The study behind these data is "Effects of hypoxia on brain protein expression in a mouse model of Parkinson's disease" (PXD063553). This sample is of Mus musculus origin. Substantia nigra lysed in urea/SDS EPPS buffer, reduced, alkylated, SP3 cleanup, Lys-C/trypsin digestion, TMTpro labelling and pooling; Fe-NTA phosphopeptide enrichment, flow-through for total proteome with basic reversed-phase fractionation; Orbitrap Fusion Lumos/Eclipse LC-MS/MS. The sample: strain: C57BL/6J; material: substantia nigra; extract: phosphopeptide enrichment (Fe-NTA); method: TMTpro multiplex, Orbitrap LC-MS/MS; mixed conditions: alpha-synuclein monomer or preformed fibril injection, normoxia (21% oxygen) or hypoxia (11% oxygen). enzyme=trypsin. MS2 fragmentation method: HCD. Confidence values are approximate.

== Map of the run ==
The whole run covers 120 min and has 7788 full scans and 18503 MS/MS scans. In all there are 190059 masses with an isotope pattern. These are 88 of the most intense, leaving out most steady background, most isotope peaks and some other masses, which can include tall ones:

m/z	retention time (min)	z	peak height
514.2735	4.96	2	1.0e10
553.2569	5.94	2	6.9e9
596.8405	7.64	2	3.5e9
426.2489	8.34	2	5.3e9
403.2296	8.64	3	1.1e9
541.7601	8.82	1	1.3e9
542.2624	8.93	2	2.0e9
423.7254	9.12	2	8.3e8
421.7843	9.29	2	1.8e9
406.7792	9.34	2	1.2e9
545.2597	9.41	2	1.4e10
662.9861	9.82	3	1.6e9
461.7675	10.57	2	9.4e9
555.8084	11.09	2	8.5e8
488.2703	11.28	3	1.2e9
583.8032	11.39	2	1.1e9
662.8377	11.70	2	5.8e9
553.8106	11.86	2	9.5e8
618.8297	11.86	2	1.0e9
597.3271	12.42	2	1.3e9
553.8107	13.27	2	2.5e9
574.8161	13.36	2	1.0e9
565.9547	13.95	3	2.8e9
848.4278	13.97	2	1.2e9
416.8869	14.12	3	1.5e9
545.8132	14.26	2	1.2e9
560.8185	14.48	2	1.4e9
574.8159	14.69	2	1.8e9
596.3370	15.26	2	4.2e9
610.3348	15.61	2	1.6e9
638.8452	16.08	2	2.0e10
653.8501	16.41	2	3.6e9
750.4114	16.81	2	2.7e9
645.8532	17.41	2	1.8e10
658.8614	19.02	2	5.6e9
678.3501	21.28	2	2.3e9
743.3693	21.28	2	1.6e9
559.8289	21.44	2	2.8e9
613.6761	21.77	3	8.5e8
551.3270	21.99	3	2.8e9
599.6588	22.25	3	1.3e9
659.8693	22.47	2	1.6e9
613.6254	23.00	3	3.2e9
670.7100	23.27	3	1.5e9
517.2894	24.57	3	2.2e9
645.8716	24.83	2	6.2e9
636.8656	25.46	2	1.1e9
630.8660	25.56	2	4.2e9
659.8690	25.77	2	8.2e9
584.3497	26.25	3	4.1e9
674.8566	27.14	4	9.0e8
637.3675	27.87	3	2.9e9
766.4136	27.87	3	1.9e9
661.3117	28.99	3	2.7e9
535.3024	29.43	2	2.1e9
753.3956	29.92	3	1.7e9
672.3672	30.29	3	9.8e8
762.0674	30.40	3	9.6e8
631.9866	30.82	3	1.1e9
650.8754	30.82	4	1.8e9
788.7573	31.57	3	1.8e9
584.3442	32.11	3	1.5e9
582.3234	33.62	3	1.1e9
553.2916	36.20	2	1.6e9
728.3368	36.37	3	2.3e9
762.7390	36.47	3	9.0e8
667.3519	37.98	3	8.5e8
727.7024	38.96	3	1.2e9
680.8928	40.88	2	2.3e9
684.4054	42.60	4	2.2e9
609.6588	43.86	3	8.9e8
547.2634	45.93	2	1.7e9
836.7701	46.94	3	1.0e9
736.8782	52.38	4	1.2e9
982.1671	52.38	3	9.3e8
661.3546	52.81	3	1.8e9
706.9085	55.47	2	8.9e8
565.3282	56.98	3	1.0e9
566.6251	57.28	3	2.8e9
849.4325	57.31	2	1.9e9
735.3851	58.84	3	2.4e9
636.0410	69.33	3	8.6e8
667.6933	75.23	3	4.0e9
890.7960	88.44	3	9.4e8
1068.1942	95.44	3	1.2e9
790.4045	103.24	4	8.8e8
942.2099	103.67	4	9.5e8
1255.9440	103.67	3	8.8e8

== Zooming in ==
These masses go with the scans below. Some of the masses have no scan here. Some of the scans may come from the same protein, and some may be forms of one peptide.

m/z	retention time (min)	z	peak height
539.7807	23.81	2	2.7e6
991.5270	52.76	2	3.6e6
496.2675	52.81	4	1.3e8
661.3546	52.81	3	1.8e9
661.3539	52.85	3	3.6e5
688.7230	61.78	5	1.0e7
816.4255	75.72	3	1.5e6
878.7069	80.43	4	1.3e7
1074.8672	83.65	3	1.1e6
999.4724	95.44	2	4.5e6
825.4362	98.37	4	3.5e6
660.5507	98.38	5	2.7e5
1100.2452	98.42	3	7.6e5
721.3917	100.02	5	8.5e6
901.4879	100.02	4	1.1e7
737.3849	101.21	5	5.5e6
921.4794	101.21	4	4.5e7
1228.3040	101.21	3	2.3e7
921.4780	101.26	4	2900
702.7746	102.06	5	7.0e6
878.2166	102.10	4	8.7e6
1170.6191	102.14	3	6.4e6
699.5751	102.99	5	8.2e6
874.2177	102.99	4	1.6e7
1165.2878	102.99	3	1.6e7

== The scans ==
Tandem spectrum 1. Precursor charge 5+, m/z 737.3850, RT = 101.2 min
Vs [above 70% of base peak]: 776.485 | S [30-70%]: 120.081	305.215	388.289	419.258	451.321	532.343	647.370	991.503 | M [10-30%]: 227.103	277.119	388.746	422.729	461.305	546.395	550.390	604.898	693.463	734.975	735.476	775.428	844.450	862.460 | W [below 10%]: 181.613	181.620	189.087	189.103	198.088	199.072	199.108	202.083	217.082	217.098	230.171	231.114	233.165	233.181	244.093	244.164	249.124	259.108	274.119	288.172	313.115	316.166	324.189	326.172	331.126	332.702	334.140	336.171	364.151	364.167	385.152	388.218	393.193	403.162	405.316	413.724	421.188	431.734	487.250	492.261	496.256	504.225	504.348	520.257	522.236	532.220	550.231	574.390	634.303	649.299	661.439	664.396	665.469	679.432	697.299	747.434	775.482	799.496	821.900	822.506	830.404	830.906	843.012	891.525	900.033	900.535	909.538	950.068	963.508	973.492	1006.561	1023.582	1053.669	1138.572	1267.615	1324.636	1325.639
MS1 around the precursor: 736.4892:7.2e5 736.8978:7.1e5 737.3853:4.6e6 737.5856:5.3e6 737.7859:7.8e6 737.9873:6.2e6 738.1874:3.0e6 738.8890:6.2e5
Annotated peaks: y1 +K[+304.2071] (451.321); y2 +V (550.390); y3 +E (679.432); y4 +P (776.485); y4²⁺ (388.746); y5²⁺ +K[+304.2071] (604.898); y6²⁺ +L (661.439); y7²⁺ +F (734.975); y8²⁺ +E (799.496); y9²⁺ +S (843.012); y10²⁺ +N (900.033); b1 +[+304.2071]-N (419.258); b2 +I (532.343); b3 +D (647.370); b4 +Q (775.428); b5 +S (862.460); b6 +E (991.503); b7 +F (1138.572); b8 +E (1267.615); b9 +G (1324.636); y10-NH3²⁺ (891.525); b5-H2O (844.450); b6-H2O (973.492); a2 (504.348); a4 (747.434); a6 (963.508); int. SE-CO (189.087); int. SE-H2O (199.072); int. PE-CO (199.108); int. NS (202.083); int. SE (217.082); int. PE (227.103); int. DQ (244.093); int. EF-CO (249.124); int. EF-H2O (259.108); int. EF (277.119); int. DQS-H2O (313.115); int. PEV (326.172); int. DQS (331.126); int. FEG (334.140); int. SEF (364.151); int. LK[+304.2071] (546.395); int. FLK[+304.2071] (693.463); int. EFLK[+304.2071] (822.506); immonium F (120.081); cleaved tag (305.215); y7²⁺ isotope (735.476); y10²⁺ isotope (900.535); b9 isotope (1325.639)
Interpretation: [+304.2071]-NIDQSEFEGFS[+79.9663]FVNSEFLK[+304.2071]PEVK[+304.2071]
Probability correct: 98%
Other candidates: none found
Source protein: Isoform Beta-II of Protein kinase C beta type (Prkcb, P68404-2)

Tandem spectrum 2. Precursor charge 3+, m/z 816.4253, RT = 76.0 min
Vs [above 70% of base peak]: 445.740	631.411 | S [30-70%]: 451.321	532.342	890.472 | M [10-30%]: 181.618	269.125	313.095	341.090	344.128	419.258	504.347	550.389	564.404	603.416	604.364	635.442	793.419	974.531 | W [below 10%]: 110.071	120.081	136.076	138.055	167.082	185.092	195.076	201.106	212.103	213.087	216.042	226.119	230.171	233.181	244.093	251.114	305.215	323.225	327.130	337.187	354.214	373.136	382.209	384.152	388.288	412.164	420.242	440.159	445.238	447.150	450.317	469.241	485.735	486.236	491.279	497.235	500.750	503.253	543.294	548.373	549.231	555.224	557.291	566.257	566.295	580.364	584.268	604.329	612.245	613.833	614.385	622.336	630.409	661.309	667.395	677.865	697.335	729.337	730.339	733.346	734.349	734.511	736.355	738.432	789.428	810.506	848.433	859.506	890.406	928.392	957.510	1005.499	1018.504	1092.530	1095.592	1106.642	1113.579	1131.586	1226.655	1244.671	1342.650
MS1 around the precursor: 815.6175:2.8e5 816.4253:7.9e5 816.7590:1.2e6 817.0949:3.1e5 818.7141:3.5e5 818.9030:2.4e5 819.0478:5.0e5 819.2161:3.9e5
Annotated peaks: y1 +K[+304.2071] (451.321); y2 +V (550.389); y3 +Y[+79.9663] (793.419); y4 +P (890.472); y4²⁺ (445.740); y5 +D (1005.499); y5²⁺ (503.253); y6 +S (1092.530); b1 +[+304.2071]-N (419.258); b2 +L (532.342); b3 +V (631.411); b5 +PM (859.506); b6 +D (974.531); b3-NH3 (614.385); b6-NH3 (957.510); a2 (504.347); a3 (603.416); int. DP-CO (185.092); int. PN (212.103); int. DP (213.087); int. PNG (269.125); int. PY[+79.9663]-CO (313.095); int. DPN (327.130); int. PY[+79.9663] (341.090); int. PMD (344.128); int. PNGL (382.209); int. DPNG (384.152); int. PY[+79.9663]V (440.159); int. PNGLS (469.241); int. PMDPN (555.224); int. PNGLSD (584.268); int. PMDPNG (612.245); immonium Y (136.076); immonium Y(ph) (216.042); cleaved tag (305.215)
Interpretation: [+304.2071]-NLVPMDPNGLSDPY[+79.9663]VK[+304.2071]
Probability correct: 99%
Other candidates: none found
Source protein: Isoform Beta-II of Protein kinase C beta type (Prkcb, P68404-2) (or a close relative)

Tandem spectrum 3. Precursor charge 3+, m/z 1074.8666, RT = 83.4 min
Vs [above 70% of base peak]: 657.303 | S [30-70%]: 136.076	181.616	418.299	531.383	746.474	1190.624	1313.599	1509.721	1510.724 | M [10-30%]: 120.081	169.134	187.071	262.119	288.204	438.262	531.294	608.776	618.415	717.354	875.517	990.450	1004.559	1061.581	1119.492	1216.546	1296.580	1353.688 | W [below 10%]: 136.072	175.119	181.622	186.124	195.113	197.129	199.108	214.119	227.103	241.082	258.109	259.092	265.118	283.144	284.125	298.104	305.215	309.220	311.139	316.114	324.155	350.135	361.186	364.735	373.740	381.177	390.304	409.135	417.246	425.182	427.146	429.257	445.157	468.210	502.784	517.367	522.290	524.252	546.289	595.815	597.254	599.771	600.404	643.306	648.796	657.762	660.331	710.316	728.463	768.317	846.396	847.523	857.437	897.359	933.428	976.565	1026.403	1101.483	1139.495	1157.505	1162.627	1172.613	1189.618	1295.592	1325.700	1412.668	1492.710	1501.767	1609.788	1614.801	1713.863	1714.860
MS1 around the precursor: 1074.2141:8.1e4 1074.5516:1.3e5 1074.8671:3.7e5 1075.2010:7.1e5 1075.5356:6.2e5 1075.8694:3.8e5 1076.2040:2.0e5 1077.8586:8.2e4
Annotated peaks: y1 +R (175.119); y2 +L (288.204); y3 +E (417.246); y4 +E (546.289); y5 +N (660.331); y6 +G (717.354); y7 +E (846.396); y8 +S (933.428); y9 +G (990.450); y10 +E (1119.492); y11 +P (1216.546); y11²⁺ (608.776); y12 +P (1313.599); y12²⁺ (657.303); y13 +V (1412.668); y14 +P (1509.721); b1 +[+304.2071]-L (418.299); b2 +L (531.383); b3 +S (618.415); b4 +Q (746.474); b5 +E (875.517); b6 +E (1004.559); b7 +G (1061.581); b8 +E (1190.624); b9 +Y (1353.688); b11 +FN (1614.801); b12 +V (1713.863); y5-NH3 (643.306); y10-H2O (1101.483); y11-H2O²⁺ (599.771); y12-H2O (1295.592); y12-NH3 (1296.580); b3-H2O (600.404); b4-H2O (728.463); b8-H2O (1172.613); a1 (390.304); a5 (847.523); a6 (976.565); a8 (1162.627); a9 (1325.700); int. VP-CO (169.134); int. NV-CO (186.124); int. EG (187.071); int. PP (195.113); int. VP (197.129); int. PE-CO (199.108); int. NV (214.119); int. PE (227.103); int. EE-H2O (241.082); int. QE (258.109); int. EE (259.092); int. FN (262.119); int. YF-CO (283.144); int. PEG (284.125); int. EEG-H2O (298.104); int. YF (311.139); int. EEG (316.114); int. PPE (324.155); int. GEY (350.135); int. FNV (361.186); int. PPEG (381.177); int. YFN (425.182); int. EEGE (445.157); int. PPEGS (468.210); int. YFNV (524.252); int. PPEGSE (597.254); immonium F (120.081); immonium Y (136.076); cleaved tag (305.215); y14 isotope (1510.724); b12 isotope (1714.860)
Interpretation: [+304.2071]-LLSQEEGEYFNVPVPPEGSEGNEELR
Probability correct: 99%
Other candidates: none found
Source protein: Isoform Beta-II of Protein kinase C beta type (Prkcb, P68404-2) (or a close relative)

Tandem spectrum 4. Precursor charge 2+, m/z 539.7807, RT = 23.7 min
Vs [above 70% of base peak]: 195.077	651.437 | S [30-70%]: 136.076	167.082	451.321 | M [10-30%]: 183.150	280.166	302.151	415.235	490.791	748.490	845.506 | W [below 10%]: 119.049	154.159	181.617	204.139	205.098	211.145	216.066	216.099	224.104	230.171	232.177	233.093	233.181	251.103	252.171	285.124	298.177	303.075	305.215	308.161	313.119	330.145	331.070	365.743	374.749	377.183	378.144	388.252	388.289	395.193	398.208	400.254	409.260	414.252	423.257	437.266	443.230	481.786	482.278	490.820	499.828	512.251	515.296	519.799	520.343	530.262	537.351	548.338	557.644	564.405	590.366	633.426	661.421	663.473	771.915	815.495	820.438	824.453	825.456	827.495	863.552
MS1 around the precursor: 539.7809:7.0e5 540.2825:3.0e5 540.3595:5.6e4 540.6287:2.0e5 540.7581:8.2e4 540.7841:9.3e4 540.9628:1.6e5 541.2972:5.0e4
Annotated peaks: nothing assigned
Interpretation: not identified

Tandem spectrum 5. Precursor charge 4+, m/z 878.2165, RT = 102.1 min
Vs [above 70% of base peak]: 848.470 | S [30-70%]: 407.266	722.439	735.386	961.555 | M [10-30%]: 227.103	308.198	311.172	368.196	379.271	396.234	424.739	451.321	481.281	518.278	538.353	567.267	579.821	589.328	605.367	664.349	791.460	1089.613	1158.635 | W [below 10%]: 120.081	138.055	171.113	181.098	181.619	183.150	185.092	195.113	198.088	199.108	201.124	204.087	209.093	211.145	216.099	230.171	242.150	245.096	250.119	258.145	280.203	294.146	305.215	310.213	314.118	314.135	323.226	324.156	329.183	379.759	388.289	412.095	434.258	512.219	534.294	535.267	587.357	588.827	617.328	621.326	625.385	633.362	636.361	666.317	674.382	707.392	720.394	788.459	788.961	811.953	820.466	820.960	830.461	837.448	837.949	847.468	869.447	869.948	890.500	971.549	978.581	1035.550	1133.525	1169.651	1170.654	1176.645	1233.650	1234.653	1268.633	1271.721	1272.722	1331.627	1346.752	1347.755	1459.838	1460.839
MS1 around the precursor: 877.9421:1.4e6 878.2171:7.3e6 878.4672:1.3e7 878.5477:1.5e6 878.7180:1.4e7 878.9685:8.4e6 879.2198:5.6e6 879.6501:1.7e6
Annotated peaks: y1 +K[+304.2071] (451.321); y2 +S (538.353); y3 +S (625.385); y4 +P (722.439); y7 +PM[+15.9949]S[+79.9663] (1133.525); y7²⁺ (567.267); y9 +PT (1331.627); y9²⁺ (666.317); y13²⁺ (869.447); b1 +[+304.2071]-E (434.258); b3 +TE (664.349); b4 +A (735.386); b5 +L (848.470); b6 +L (961.555); b7 +Q (1089.613); b8 +S (1176.645); b10 +IG (1346.752); b11 +I (1459.838); y5-H3PO4 (791.460); y5-H3PO4²⁺ (396.234); y7-H3PO4 (1035.550); y7-H3PO4²⁺ (518.278); y7-CH4SO²⁺ (535.267); y9-H3PO4 (1233.650); y9-H3PO4²⁺ (617.328); y13-H3PO4²⁺ (820.466); y13-CH4SO²⁺ (837.448); b5-H2O (830.461); b8-H2O (1158.635); b9-H2O (1271.721); a4 (707.392); int. IG (171.113); int. PT-H2O (181.098); int. PL-CO (183.150); int. SP (185.092); int. PP (195.113); int. QS-H2O (198.088); int. PT (199.108); int. SI (201.124); int. PE-H2O (209.093); int. PL (211.145); int. QS (216.099); int. PE (227.103); int. LQ (242.150); int. PM[+15.9949] (245.096); int. SIG (258.145); int. PPL (308.198); int. PLV (310.213); int. LQS-H2O (311.172); int. SPE (314.135); int. PEP (324.156); int. LQS (329.183); int. PPLV (407.266); int. PM[+15.9949]S[+79.9663] (412.095); int. PEPPL (534.294); int. PPLVPT (605.367); int. PEPPLV (633.362); cleaved tag (305.215); y13-CH4SO²⁺ isotope (837.949); y13²⁺ isotope (869.948); y9-H3PO4 isotope (1234.653); b9-H2O isotope (1272.722); b10 isotope (1347.755); b11 isotope (1460.839)
Interpretation: [+304.2071]-ETEALLQSIGISPEPPLVPTPM[+15.9949]S[+79.9663]PSSK[+304.2071]
Probability correct: 99%
Other candidates: none found
Source protein: Cytoplasmic dynein 1 intermediate chain 1 (Dync1i1, O88485)

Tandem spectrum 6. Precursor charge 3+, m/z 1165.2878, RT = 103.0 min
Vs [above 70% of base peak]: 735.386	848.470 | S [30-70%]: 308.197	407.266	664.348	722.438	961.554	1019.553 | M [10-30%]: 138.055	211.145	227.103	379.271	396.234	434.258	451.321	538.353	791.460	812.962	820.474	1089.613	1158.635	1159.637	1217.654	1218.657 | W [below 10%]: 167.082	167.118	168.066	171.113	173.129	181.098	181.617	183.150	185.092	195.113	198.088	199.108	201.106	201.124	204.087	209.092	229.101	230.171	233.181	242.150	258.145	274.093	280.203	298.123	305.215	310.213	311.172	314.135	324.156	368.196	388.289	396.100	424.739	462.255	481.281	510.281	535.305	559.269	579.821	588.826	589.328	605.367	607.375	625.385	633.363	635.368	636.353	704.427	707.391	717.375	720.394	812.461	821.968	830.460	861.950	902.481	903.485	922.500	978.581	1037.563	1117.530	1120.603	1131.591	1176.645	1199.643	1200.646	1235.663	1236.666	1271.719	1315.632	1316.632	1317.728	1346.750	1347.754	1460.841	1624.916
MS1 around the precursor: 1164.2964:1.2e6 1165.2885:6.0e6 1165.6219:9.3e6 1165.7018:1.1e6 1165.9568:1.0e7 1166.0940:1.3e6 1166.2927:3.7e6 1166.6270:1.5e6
Relative to scan 5, the neutral mass is about 16.00 Da lighter. The peaks in common include that scan's b6, b7, b8, b10, y1, y2, y3 and y4. Moved by the same mass, divided by the ion's charge: scan 5's y7 to 1117.530, y7²⁺ to 559.269, y9 to 1315.632.
Annotated peaks: y1 +K[+304.2071] (451.321); y2 +S (538.353); y3 +S (625.385); y4 +P (722.438); y7 +PMS[+79.9663] (1117.530); y7²⁺ (559.269); y9 +PT (1315.632); b1 +[+304.2071]-E (434.258); b2 +T (535.305); b3 +E (664.348); b4 +A (735.386); b5 +L (848.470); b6 +L (961.554); b7 +Q (1089.613); b8 +S (1176.645); b10 +IG (1346.750); y3-H2O (607.375); y4-H2O (704.427); y5-H3PO4 (791.460); y5-H3PO4²⁺ (396.234); y6-H3PO4 (922.500); y7-H3PO4 (1019.553); y7-H3PO4²⁺ (510.281); y8-H3PO4 (1120.603); y9-H3PO4 (1217.654); y13-H3PO4²⁺ (812.461); b4-H2O (717.375); b5-H2O (830.460); b8-H2O (1158.635); b9-H2O (1271.719); a3 (636.353); a4 (707.391); a5 (820.474); int. SP-H2O (167.082); int. PP-CO (167.118); int. IG (171.113); int. SI-CO (173.129); int. PT-H2O (181.098); int. PL-CO (183.150); int. SP (185.092); int. PP (195.113); int. PT (199.108); int. PM-CO (201.106); int. SI (201.124); int. PE-H2O (209.092); int. PL (211.145); int. PE (227.103); int. PM (229.101); int. LQ (242.150); int. SIG (258.145); int. PPL (308.197); int. PLV (310.213); int. SPE (314.135); int. PEP (324.156); int. PMS[+79.9663] (396.100); int. PPLV (407.266); int. PPLVPT (605.367); int. PEPPLV (633.363); cleaved tag (305.215); y13-H3PO4²⁺ isotope (812.962); b8-H2O isotope (1159.637); y9-H3PO4 isotope (1218.657); y9 isotope (1316.632); b10 isotope (1347.754)
Interpretation: [+304.2071]-ETEALLQSIGISPEPPLVPTPMS[+79.9663]PSSK[+304.2071]
Probability correct: 99%
Other candidates: none found
Source protein: Cytoplasmic dynein 1 intermediate chain 1 (Dync1i1, O88485)

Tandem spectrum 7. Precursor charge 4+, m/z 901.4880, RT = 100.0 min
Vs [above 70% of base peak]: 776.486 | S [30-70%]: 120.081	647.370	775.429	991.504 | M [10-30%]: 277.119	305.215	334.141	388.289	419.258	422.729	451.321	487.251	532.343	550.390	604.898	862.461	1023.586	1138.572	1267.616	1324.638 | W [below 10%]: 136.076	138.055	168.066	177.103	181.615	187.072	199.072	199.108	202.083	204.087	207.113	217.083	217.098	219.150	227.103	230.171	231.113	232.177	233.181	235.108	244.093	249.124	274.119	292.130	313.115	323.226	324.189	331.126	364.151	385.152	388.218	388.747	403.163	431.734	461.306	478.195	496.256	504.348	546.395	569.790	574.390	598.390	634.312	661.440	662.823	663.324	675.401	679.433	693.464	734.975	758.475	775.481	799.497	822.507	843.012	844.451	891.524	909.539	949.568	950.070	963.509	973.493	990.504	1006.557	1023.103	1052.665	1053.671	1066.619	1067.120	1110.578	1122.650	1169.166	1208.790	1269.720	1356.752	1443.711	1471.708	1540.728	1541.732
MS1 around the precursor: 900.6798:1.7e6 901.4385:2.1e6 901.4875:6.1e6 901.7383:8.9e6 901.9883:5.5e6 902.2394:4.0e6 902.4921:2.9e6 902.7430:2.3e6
Relative to scan 1, the neutral mass is about 79.97 Da lighter. Shared peaks include scan 1's y3, y4, y4²⁺, y5²⁺, y6²⁺, y7²⁺, y8²⁺ and y9²⁺.
Annotated peaks: y1 +K[+304.2071] (451.321); y2 +V (550.390); y3 +E (679.433); y4 +P (776.486); y4²⁺ (388.747); y5 +K[+304.2071] (1208.790); y5²⁺ (604.898); y6²⁺ +L (661.440); y7²⁺ +F (734.975); y8²⁺ +E (799.497); y9²⁺ +S (843.012); y11²⁺ +VN (949.568); y12²⁺ +F (1023.103); y13²⁺ +S (1066.619); b1 +[+304.2071]-N (419.258); b2 +I (532.343); b3 +D (647.370); b4 +Q (775.429); b5 +S (862.461); b6 +E (991.504); b7 +F (1138.572); b8 +E (1267.616); b9 +G (1324.638); b10 +F (1471.708); y4-H2O (758.475); y10-NH3²⁺ (891.524); b5-H2O (844.451); b6-H2O (973.493); b11-H2O (1540.728); a2 (504.348); a6 (963.509); a7 (1110.578); a10 (1443.711); int. EG (187.072); int. SE-H2O (199.072); int. PE-CO (199.108); int. NS (202.083); int. FS-CO (207.113); int. SE (217.083); int. FS-H2O (217.098); int. PE (227.103); int. FS (235.108); int. DQ (244.093); int. EF-CO (249.124); int. GFS-H2O (274.119); int. EF (277.119); int. GFS (292.130); int. DQS-H2O (313.115); int. DQS (331.126); int. FEG (334.141); int. SEF (364.151); int. NSEF (478.195); int. LK[+304.2071] (546.395); int. FLK[+304.2071] (693.464); int. EFLK[+304.2071] (822.507); immonium F (120.081); cleaved tag (305.215); y11²⁺ isotope (950.070); y13²⁺ isotope (1067.120); b11-H2O isotope (1541.732)
Interpretation: [+304.2071]-NIDQSEFEGFSFVNSEFLK[+304.2071]PEVK[+304.2071]
Probability correct: 99%
Other candidates: none found
Source protein: Isoform Beta-II of Protein kinase C beta type (Prkcb, P68404-2)

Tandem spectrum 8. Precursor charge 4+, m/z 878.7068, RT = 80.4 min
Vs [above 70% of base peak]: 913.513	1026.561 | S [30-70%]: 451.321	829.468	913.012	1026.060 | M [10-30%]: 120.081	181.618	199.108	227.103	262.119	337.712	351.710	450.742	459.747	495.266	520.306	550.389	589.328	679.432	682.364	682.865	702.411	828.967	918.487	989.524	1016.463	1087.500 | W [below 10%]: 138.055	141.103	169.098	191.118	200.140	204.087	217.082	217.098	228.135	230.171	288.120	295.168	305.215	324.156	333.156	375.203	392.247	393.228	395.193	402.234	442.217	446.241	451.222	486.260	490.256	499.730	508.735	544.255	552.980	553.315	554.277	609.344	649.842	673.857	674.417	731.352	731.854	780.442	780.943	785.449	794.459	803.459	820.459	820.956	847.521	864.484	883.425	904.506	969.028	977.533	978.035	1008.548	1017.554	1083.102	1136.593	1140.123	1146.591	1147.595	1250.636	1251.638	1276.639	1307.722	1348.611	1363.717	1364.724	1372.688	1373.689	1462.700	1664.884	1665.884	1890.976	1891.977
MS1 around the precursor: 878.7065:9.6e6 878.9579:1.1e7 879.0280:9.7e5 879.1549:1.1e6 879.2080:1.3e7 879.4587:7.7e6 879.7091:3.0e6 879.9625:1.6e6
Annotated peaks: nothing assigned
Interpretation: no confident match

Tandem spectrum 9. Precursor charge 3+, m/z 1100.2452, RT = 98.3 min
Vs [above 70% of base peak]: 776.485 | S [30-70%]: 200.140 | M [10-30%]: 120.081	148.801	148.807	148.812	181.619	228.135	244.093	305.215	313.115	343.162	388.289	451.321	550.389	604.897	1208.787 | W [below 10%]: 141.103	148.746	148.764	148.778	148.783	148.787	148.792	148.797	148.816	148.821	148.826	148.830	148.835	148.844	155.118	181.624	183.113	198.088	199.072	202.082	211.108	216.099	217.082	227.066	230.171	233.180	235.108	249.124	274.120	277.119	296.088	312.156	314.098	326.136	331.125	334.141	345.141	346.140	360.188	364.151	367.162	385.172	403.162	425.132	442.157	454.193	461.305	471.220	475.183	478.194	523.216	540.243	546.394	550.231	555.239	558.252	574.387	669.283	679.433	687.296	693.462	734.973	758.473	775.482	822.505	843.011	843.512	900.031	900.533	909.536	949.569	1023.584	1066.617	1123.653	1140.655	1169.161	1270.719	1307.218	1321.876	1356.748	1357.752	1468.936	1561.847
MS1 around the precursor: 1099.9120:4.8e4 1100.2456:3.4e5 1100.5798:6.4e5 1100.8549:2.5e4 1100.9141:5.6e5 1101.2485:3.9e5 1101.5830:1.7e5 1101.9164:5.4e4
Compared with scan 7, the neutral mass is about 304.21 Da lighter. The peaks in common include that scan's y3, y4, y5, y5²⁺, y7²⁺, y9²⁺, y11²⁺ and y13²⁺. Moved by the same mass: that scan's b2 to 228.135, b3 to 343.162, b4 to 471.220, b5 to 558.252, b6 to 687.296.
Annotated peaks: y1 +K[+304.2071] (451.321); y2 +V (550.389); y3 +E (679.433); y4 +P (776.485); y5 +K[+304.2071] (1208.787); y5²⁺ (604.897); y6 +L (1321.876); y7 +F (1468.936); y7²⁺ (734.973); y9²⁺ +SE (843.011); y10²⁺ +N (900.031); y11²⁺ +V (949.569); y13²⁺ +SF (1066.617); b2 +NI (228.135); b3 +D (343.162); b4 +Q (471.220); b5 +S (558.252); b6 +E (687.296); y4-H2O (758.473); b2-NH3 (211.108); b3-NH3 (326.136); b4-NH3 (454.193); b5-H2O (540.243); b6-H2O (669.283); a2 (200.140); int. QS-H2O (198.088); int. SE-H2O (199.072); int. NS (202.082); int. QS (216.099); int. SE (217.082); int. FS (235.108); int. DQ (244.093); int. EF-CO (249.124); int. EF (277.119); int. DQS-H2O (313.115); int. DQS (331.125); int. FEG (334.141); int. QSE (345.141); int. SEF-H2O (346.140); int. SEF (364.151); int. NSEF (478.194); int. LK[+304.2071] (546.394); int. FLK[+304.2071] (693.462); int. EFLK[+304.2071] (822.505); immonium F (120.081); cleaved tag (305.215); y10²⁺ isotope (900.533)
Interpretation: NIDQSEFEGFSFVNSEFLK[+304.2071]PEVK[+304.2071]
Probability correct: 99%
Other candidates: none found
Source protein: Isoform Beta-II of Protein kinase C beta type (Prkcb, P68404-2)

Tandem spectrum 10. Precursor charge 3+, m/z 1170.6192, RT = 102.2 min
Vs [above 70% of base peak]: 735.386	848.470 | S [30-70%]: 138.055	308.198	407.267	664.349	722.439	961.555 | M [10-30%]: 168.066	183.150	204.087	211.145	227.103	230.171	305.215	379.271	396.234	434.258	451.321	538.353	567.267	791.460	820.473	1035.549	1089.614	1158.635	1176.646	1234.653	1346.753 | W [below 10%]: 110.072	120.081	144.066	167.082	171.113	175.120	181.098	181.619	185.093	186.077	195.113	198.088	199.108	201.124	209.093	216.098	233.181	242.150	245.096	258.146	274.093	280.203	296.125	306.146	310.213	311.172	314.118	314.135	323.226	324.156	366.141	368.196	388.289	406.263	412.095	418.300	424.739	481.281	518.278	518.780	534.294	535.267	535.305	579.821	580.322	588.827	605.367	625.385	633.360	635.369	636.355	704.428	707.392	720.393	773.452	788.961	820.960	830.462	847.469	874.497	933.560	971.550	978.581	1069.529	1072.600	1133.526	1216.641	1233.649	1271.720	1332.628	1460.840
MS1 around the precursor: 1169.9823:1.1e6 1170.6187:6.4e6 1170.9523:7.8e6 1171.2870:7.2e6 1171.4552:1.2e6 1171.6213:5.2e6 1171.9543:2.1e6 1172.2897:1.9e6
The same neutral mass as scan 5, at another charge and at about the same time. Shared peaks include that scan's b8, b10, y1, y2, y3, y4, y7 and y7²⁺.
Annotated peaks: y1 +K[+304.2071] (451.321); y2 +S (538.353); y3 +S (625.385); y4 +P (722.439); y7 +PM[+15.9949]S[+79.9663] (1133.526); y7²⁺ (567.267); b1 +[+304.2071]-E (434.258); b2 +T (535.305); b3 +E (664.349); b4 +A (735.386); b5 +L (848.470); b6 +L (961.555); b7 +Q (1089.614); b8 +S (1176.646); b10 +IG (1346.753); y4-H2O (704.428); y5-H3PO4 (791.460); y5-H3PO4²⁺ (396.234); y7-H3PO4 (1035.549); y7-CH4SO (1069.529); y7-H3PO4²⁺ (518.278); y7-CH4SO²⁺ (535.267); y9-H3PO4 (1233.649); b5-H2O (830.462); b8-H2O (1158.635); b9-H2O (1271.720); a1 (406.263); a3 (636.355); a4 (707.392); a5 (820.473); a6 (933.560); int. SP-H2O (167.082); int. IG (171.113); int. PT-H2O (181.098); int. PL-CO (183.150); int. SP (185.093); int. PP (195.113); int. QS-H2O (198.088); int. PT (199.108); int. SI (201.124); int. PE-H2O (209.093); int. PL (211.145); int. QS (216.098); int. PE (227.103); int. LQ (242.150); int. PM[+15.9949] (245.096); int. SIG (258.146); int. SPE-H2O (296.125); int. PEP-H2O (306.146); int. PPL (308.198); int. PLV (310.213); int. SPE (314.135); int. PEP (324.156); int. PPLV (407.267); int. PM[+15.9949]S[+79.9663] (412.095); int. PEPPL (534.294); int. PPLVPT (605.367); int. PEPPLV (633.360); cleaved tag (305.215); y7-H3PO4²⁺ isotope (518.780); y9-H3PO4 isotope (1234.653)
Interpretation: [+304.2071]-ETEALLQSIGISPEPPLVPTPM[+15.9949]S[+79.9663]PSSK[+304.2071]
Probability correct: 99%
Other candidates: none found
Source protein: Cytoplasmic dynein 1 intermediate chain 1 (Dync1i1, O88485)

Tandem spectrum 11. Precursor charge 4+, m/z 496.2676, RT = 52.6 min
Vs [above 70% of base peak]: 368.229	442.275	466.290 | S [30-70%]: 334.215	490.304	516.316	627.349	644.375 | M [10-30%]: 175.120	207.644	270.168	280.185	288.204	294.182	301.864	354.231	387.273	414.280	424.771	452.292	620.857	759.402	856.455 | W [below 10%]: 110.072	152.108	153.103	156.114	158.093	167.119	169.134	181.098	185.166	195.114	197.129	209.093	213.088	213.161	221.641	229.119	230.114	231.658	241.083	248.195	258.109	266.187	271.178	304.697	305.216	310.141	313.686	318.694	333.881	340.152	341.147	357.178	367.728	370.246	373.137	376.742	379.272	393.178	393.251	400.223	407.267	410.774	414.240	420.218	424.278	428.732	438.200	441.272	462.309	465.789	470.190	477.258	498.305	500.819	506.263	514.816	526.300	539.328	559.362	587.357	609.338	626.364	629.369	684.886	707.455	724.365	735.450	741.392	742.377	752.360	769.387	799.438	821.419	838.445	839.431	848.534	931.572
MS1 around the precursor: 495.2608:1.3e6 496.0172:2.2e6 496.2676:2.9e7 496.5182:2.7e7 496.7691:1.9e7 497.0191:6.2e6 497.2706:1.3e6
Annotated peaks: y1 +R (175.120); y2 +I (288.204); y3 +V (387.273); y4 +E (516.316); y5 +Q (644.375); y6 +D (759.402); y7 +P (856.455); y7²⁺ (428.732); y8²⁺ +P (477.258); b1 +[+304.2071]-H (442.275); b1²⁺ (221.641); b2 +P (539.328); b2²⁺ (270.168); b3²⁺ +P (318.694); b4 +V (735.450); b4²⁺ (368.229); b5 +L (848.534); b5²⁺ (424.771); y1-NH3 (158.093); y2-NH3 (271.178); y3-NH3 (370.246); y4-H2O (498.305); y5-H2O (626.364); y5-NH3 (627.349); y5-H2O²⁺ (313.686); y6-H2O (741.392); y6-NH3 (742.377); y7-H2O (838.445); y7-NH3 (839.431); y7-NH3²⁺ (420.218); b6-H3PO4 (931.572); b6-H3PO4²⁺ (466.290); b7-H3PO4²⁺ (514.816); b9-H3PO4²⁺ (620.857); b10-H3PO4²⁺ (684.886); a1 (414.280); a4 (707.455); int. PP-CO (167.119); int. PV-CO (169.134); int. VL-CO (185.166); int. PP (195.114); int. PV (197.129); int. PD (213.088); int. VL (213.161); int. EV (229.119); int. QE-CO (230.114); int. QE (258.109); int. PPV (294.182); int. PPD (310.141); int. PDQ (341.147); int. QEV (357.178); int. DQE (373.137); int. PPVL (407.267); int. PPDQ (438.200); int. PDQE (470.190); immonium H (110.072); cleaved tag (305.216)
Interpretation: [+304.2071]-HPPVLT[+79.9663]PPDQEVIR
Probability correct: 99%
Other candidates: none found
Source protein: Isoform Beta-II of Protein kinase C beta type (Prkcb, P68404-2)

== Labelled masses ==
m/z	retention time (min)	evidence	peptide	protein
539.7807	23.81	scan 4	unknown	-
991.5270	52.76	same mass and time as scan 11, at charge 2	[+304.2071]-HPPVLT[+79.9663]PPDQEVIR	Prkcb
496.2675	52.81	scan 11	[+304.2071]-HPPVLT[+79.9663]PPDQEVIR	Prkcb
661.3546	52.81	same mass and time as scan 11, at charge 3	[+304.2071]-HPPVLT[+79.9663]PPDQEVIR	Prkcb
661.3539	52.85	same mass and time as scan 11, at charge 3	[+304.2071]-HPPVLT[+79.9663]PPDQEVIR	Prkcb
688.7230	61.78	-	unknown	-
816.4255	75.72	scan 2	[+304.2071]-NLVPMDPNGLSDPY[+79.9663]VK[+304.2071]	Prkcb (or a close relative)
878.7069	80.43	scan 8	unknown	-
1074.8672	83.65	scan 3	[+304.2071]-LLSQEEGEYFNVPVPPEGSEGNEELR	Prkcb (or a close relative)
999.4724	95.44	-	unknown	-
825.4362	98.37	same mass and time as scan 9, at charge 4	NIDQSEFEGFSFVNSEFLK[+304.2071]PEVK[+304.2071]	Prkcb
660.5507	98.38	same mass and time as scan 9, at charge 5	NIDQSEFEGFSFVNSEFLK[+304.2071]PEVK[+304.2071]	Prkcb
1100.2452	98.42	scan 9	NIDQSEFEGFSFVNSEFLK[+304.2071]PEVK[+304.2071]	Prkcb
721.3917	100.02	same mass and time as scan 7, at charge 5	[+304.2071]-NIDQSEFEGFSFVNSEFLK[+304.2071]PEVK[+304.2071]	Prkcb
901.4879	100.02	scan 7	[+304.2071]-NIDQSEFEGFSFVNSEFLK[+304.2071]PEVK[+304.2071]	Prkcb
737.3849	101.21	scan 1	[+304.2071]-NIDQSEFEGFS[+79.9663]FVNSEFLK[+304.2071]PEVK[+304.2071]	Prkcb
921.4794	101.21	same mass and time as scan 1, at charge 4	[+304.2071]-NIDQSEFEGFS[+79.9663]FVNSEFLK[+304.2071]PEVK[+304.2071]	Prkcb
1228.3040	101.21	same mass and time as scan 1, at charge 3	[+304.2071]-NIDQSEFEGFS[+79.9663]FVNSEFLK[+304.2071]PEVK[+304.2071]	Prkcb
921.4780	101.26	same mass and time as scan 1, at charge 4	[+304.2071]-NIDQSEFEGFS[+79.9663]FVNSEFLK[+304.2071]PEVK[+304.2071]	Prkcb
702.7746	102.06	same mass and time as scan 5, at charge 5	[+304.2071]-ETEALLQSIGISPEPPLVPTPM[+15.9949]S[+79.9663]PSSK[+304.2071]	Dync1i1
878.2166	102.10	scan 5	[+304.2071]-ETEALLQSIGISPEPPLVPTPM[+15.9949]S[+79.9663]PSSK[+304.2071]	Dync1i1
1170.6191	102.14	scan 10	[+304.2071]-ETEALLQSIGISPEPPLVPTPM[+15.9949]S[+79.9663]PSSK[+304.2071]	Dync1i1
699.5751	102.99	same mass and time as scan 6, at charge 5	[+304.2071]-ETEALLQSIGISPEPPLVPTPMS[+79.9663]PSSK[+304.2071]	Dync1i1
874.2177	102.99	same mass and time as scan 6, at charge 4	[+304.2071]-ETEALLQSIGISPEPPLVPTPMS[+79.9663]PSSK[+304.2071]	Dync1i1
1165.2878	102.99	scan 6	[+304.2071]-ETEALLQSIGISPEPPLVPTPMS[+79.9663]PSSK[+304.2071]	Dync1i1

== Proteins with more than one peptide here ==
- Scans 1, 2, 3, 7, 9 and 11: 4 peptides of Isoform Beta-II of Protein kinase C beta type (Prkcb, P68404-2). These scans cover residues 182-197, 277-302 and 636-672 of its 673 residues. 2 of the peptides could also come from a close relative.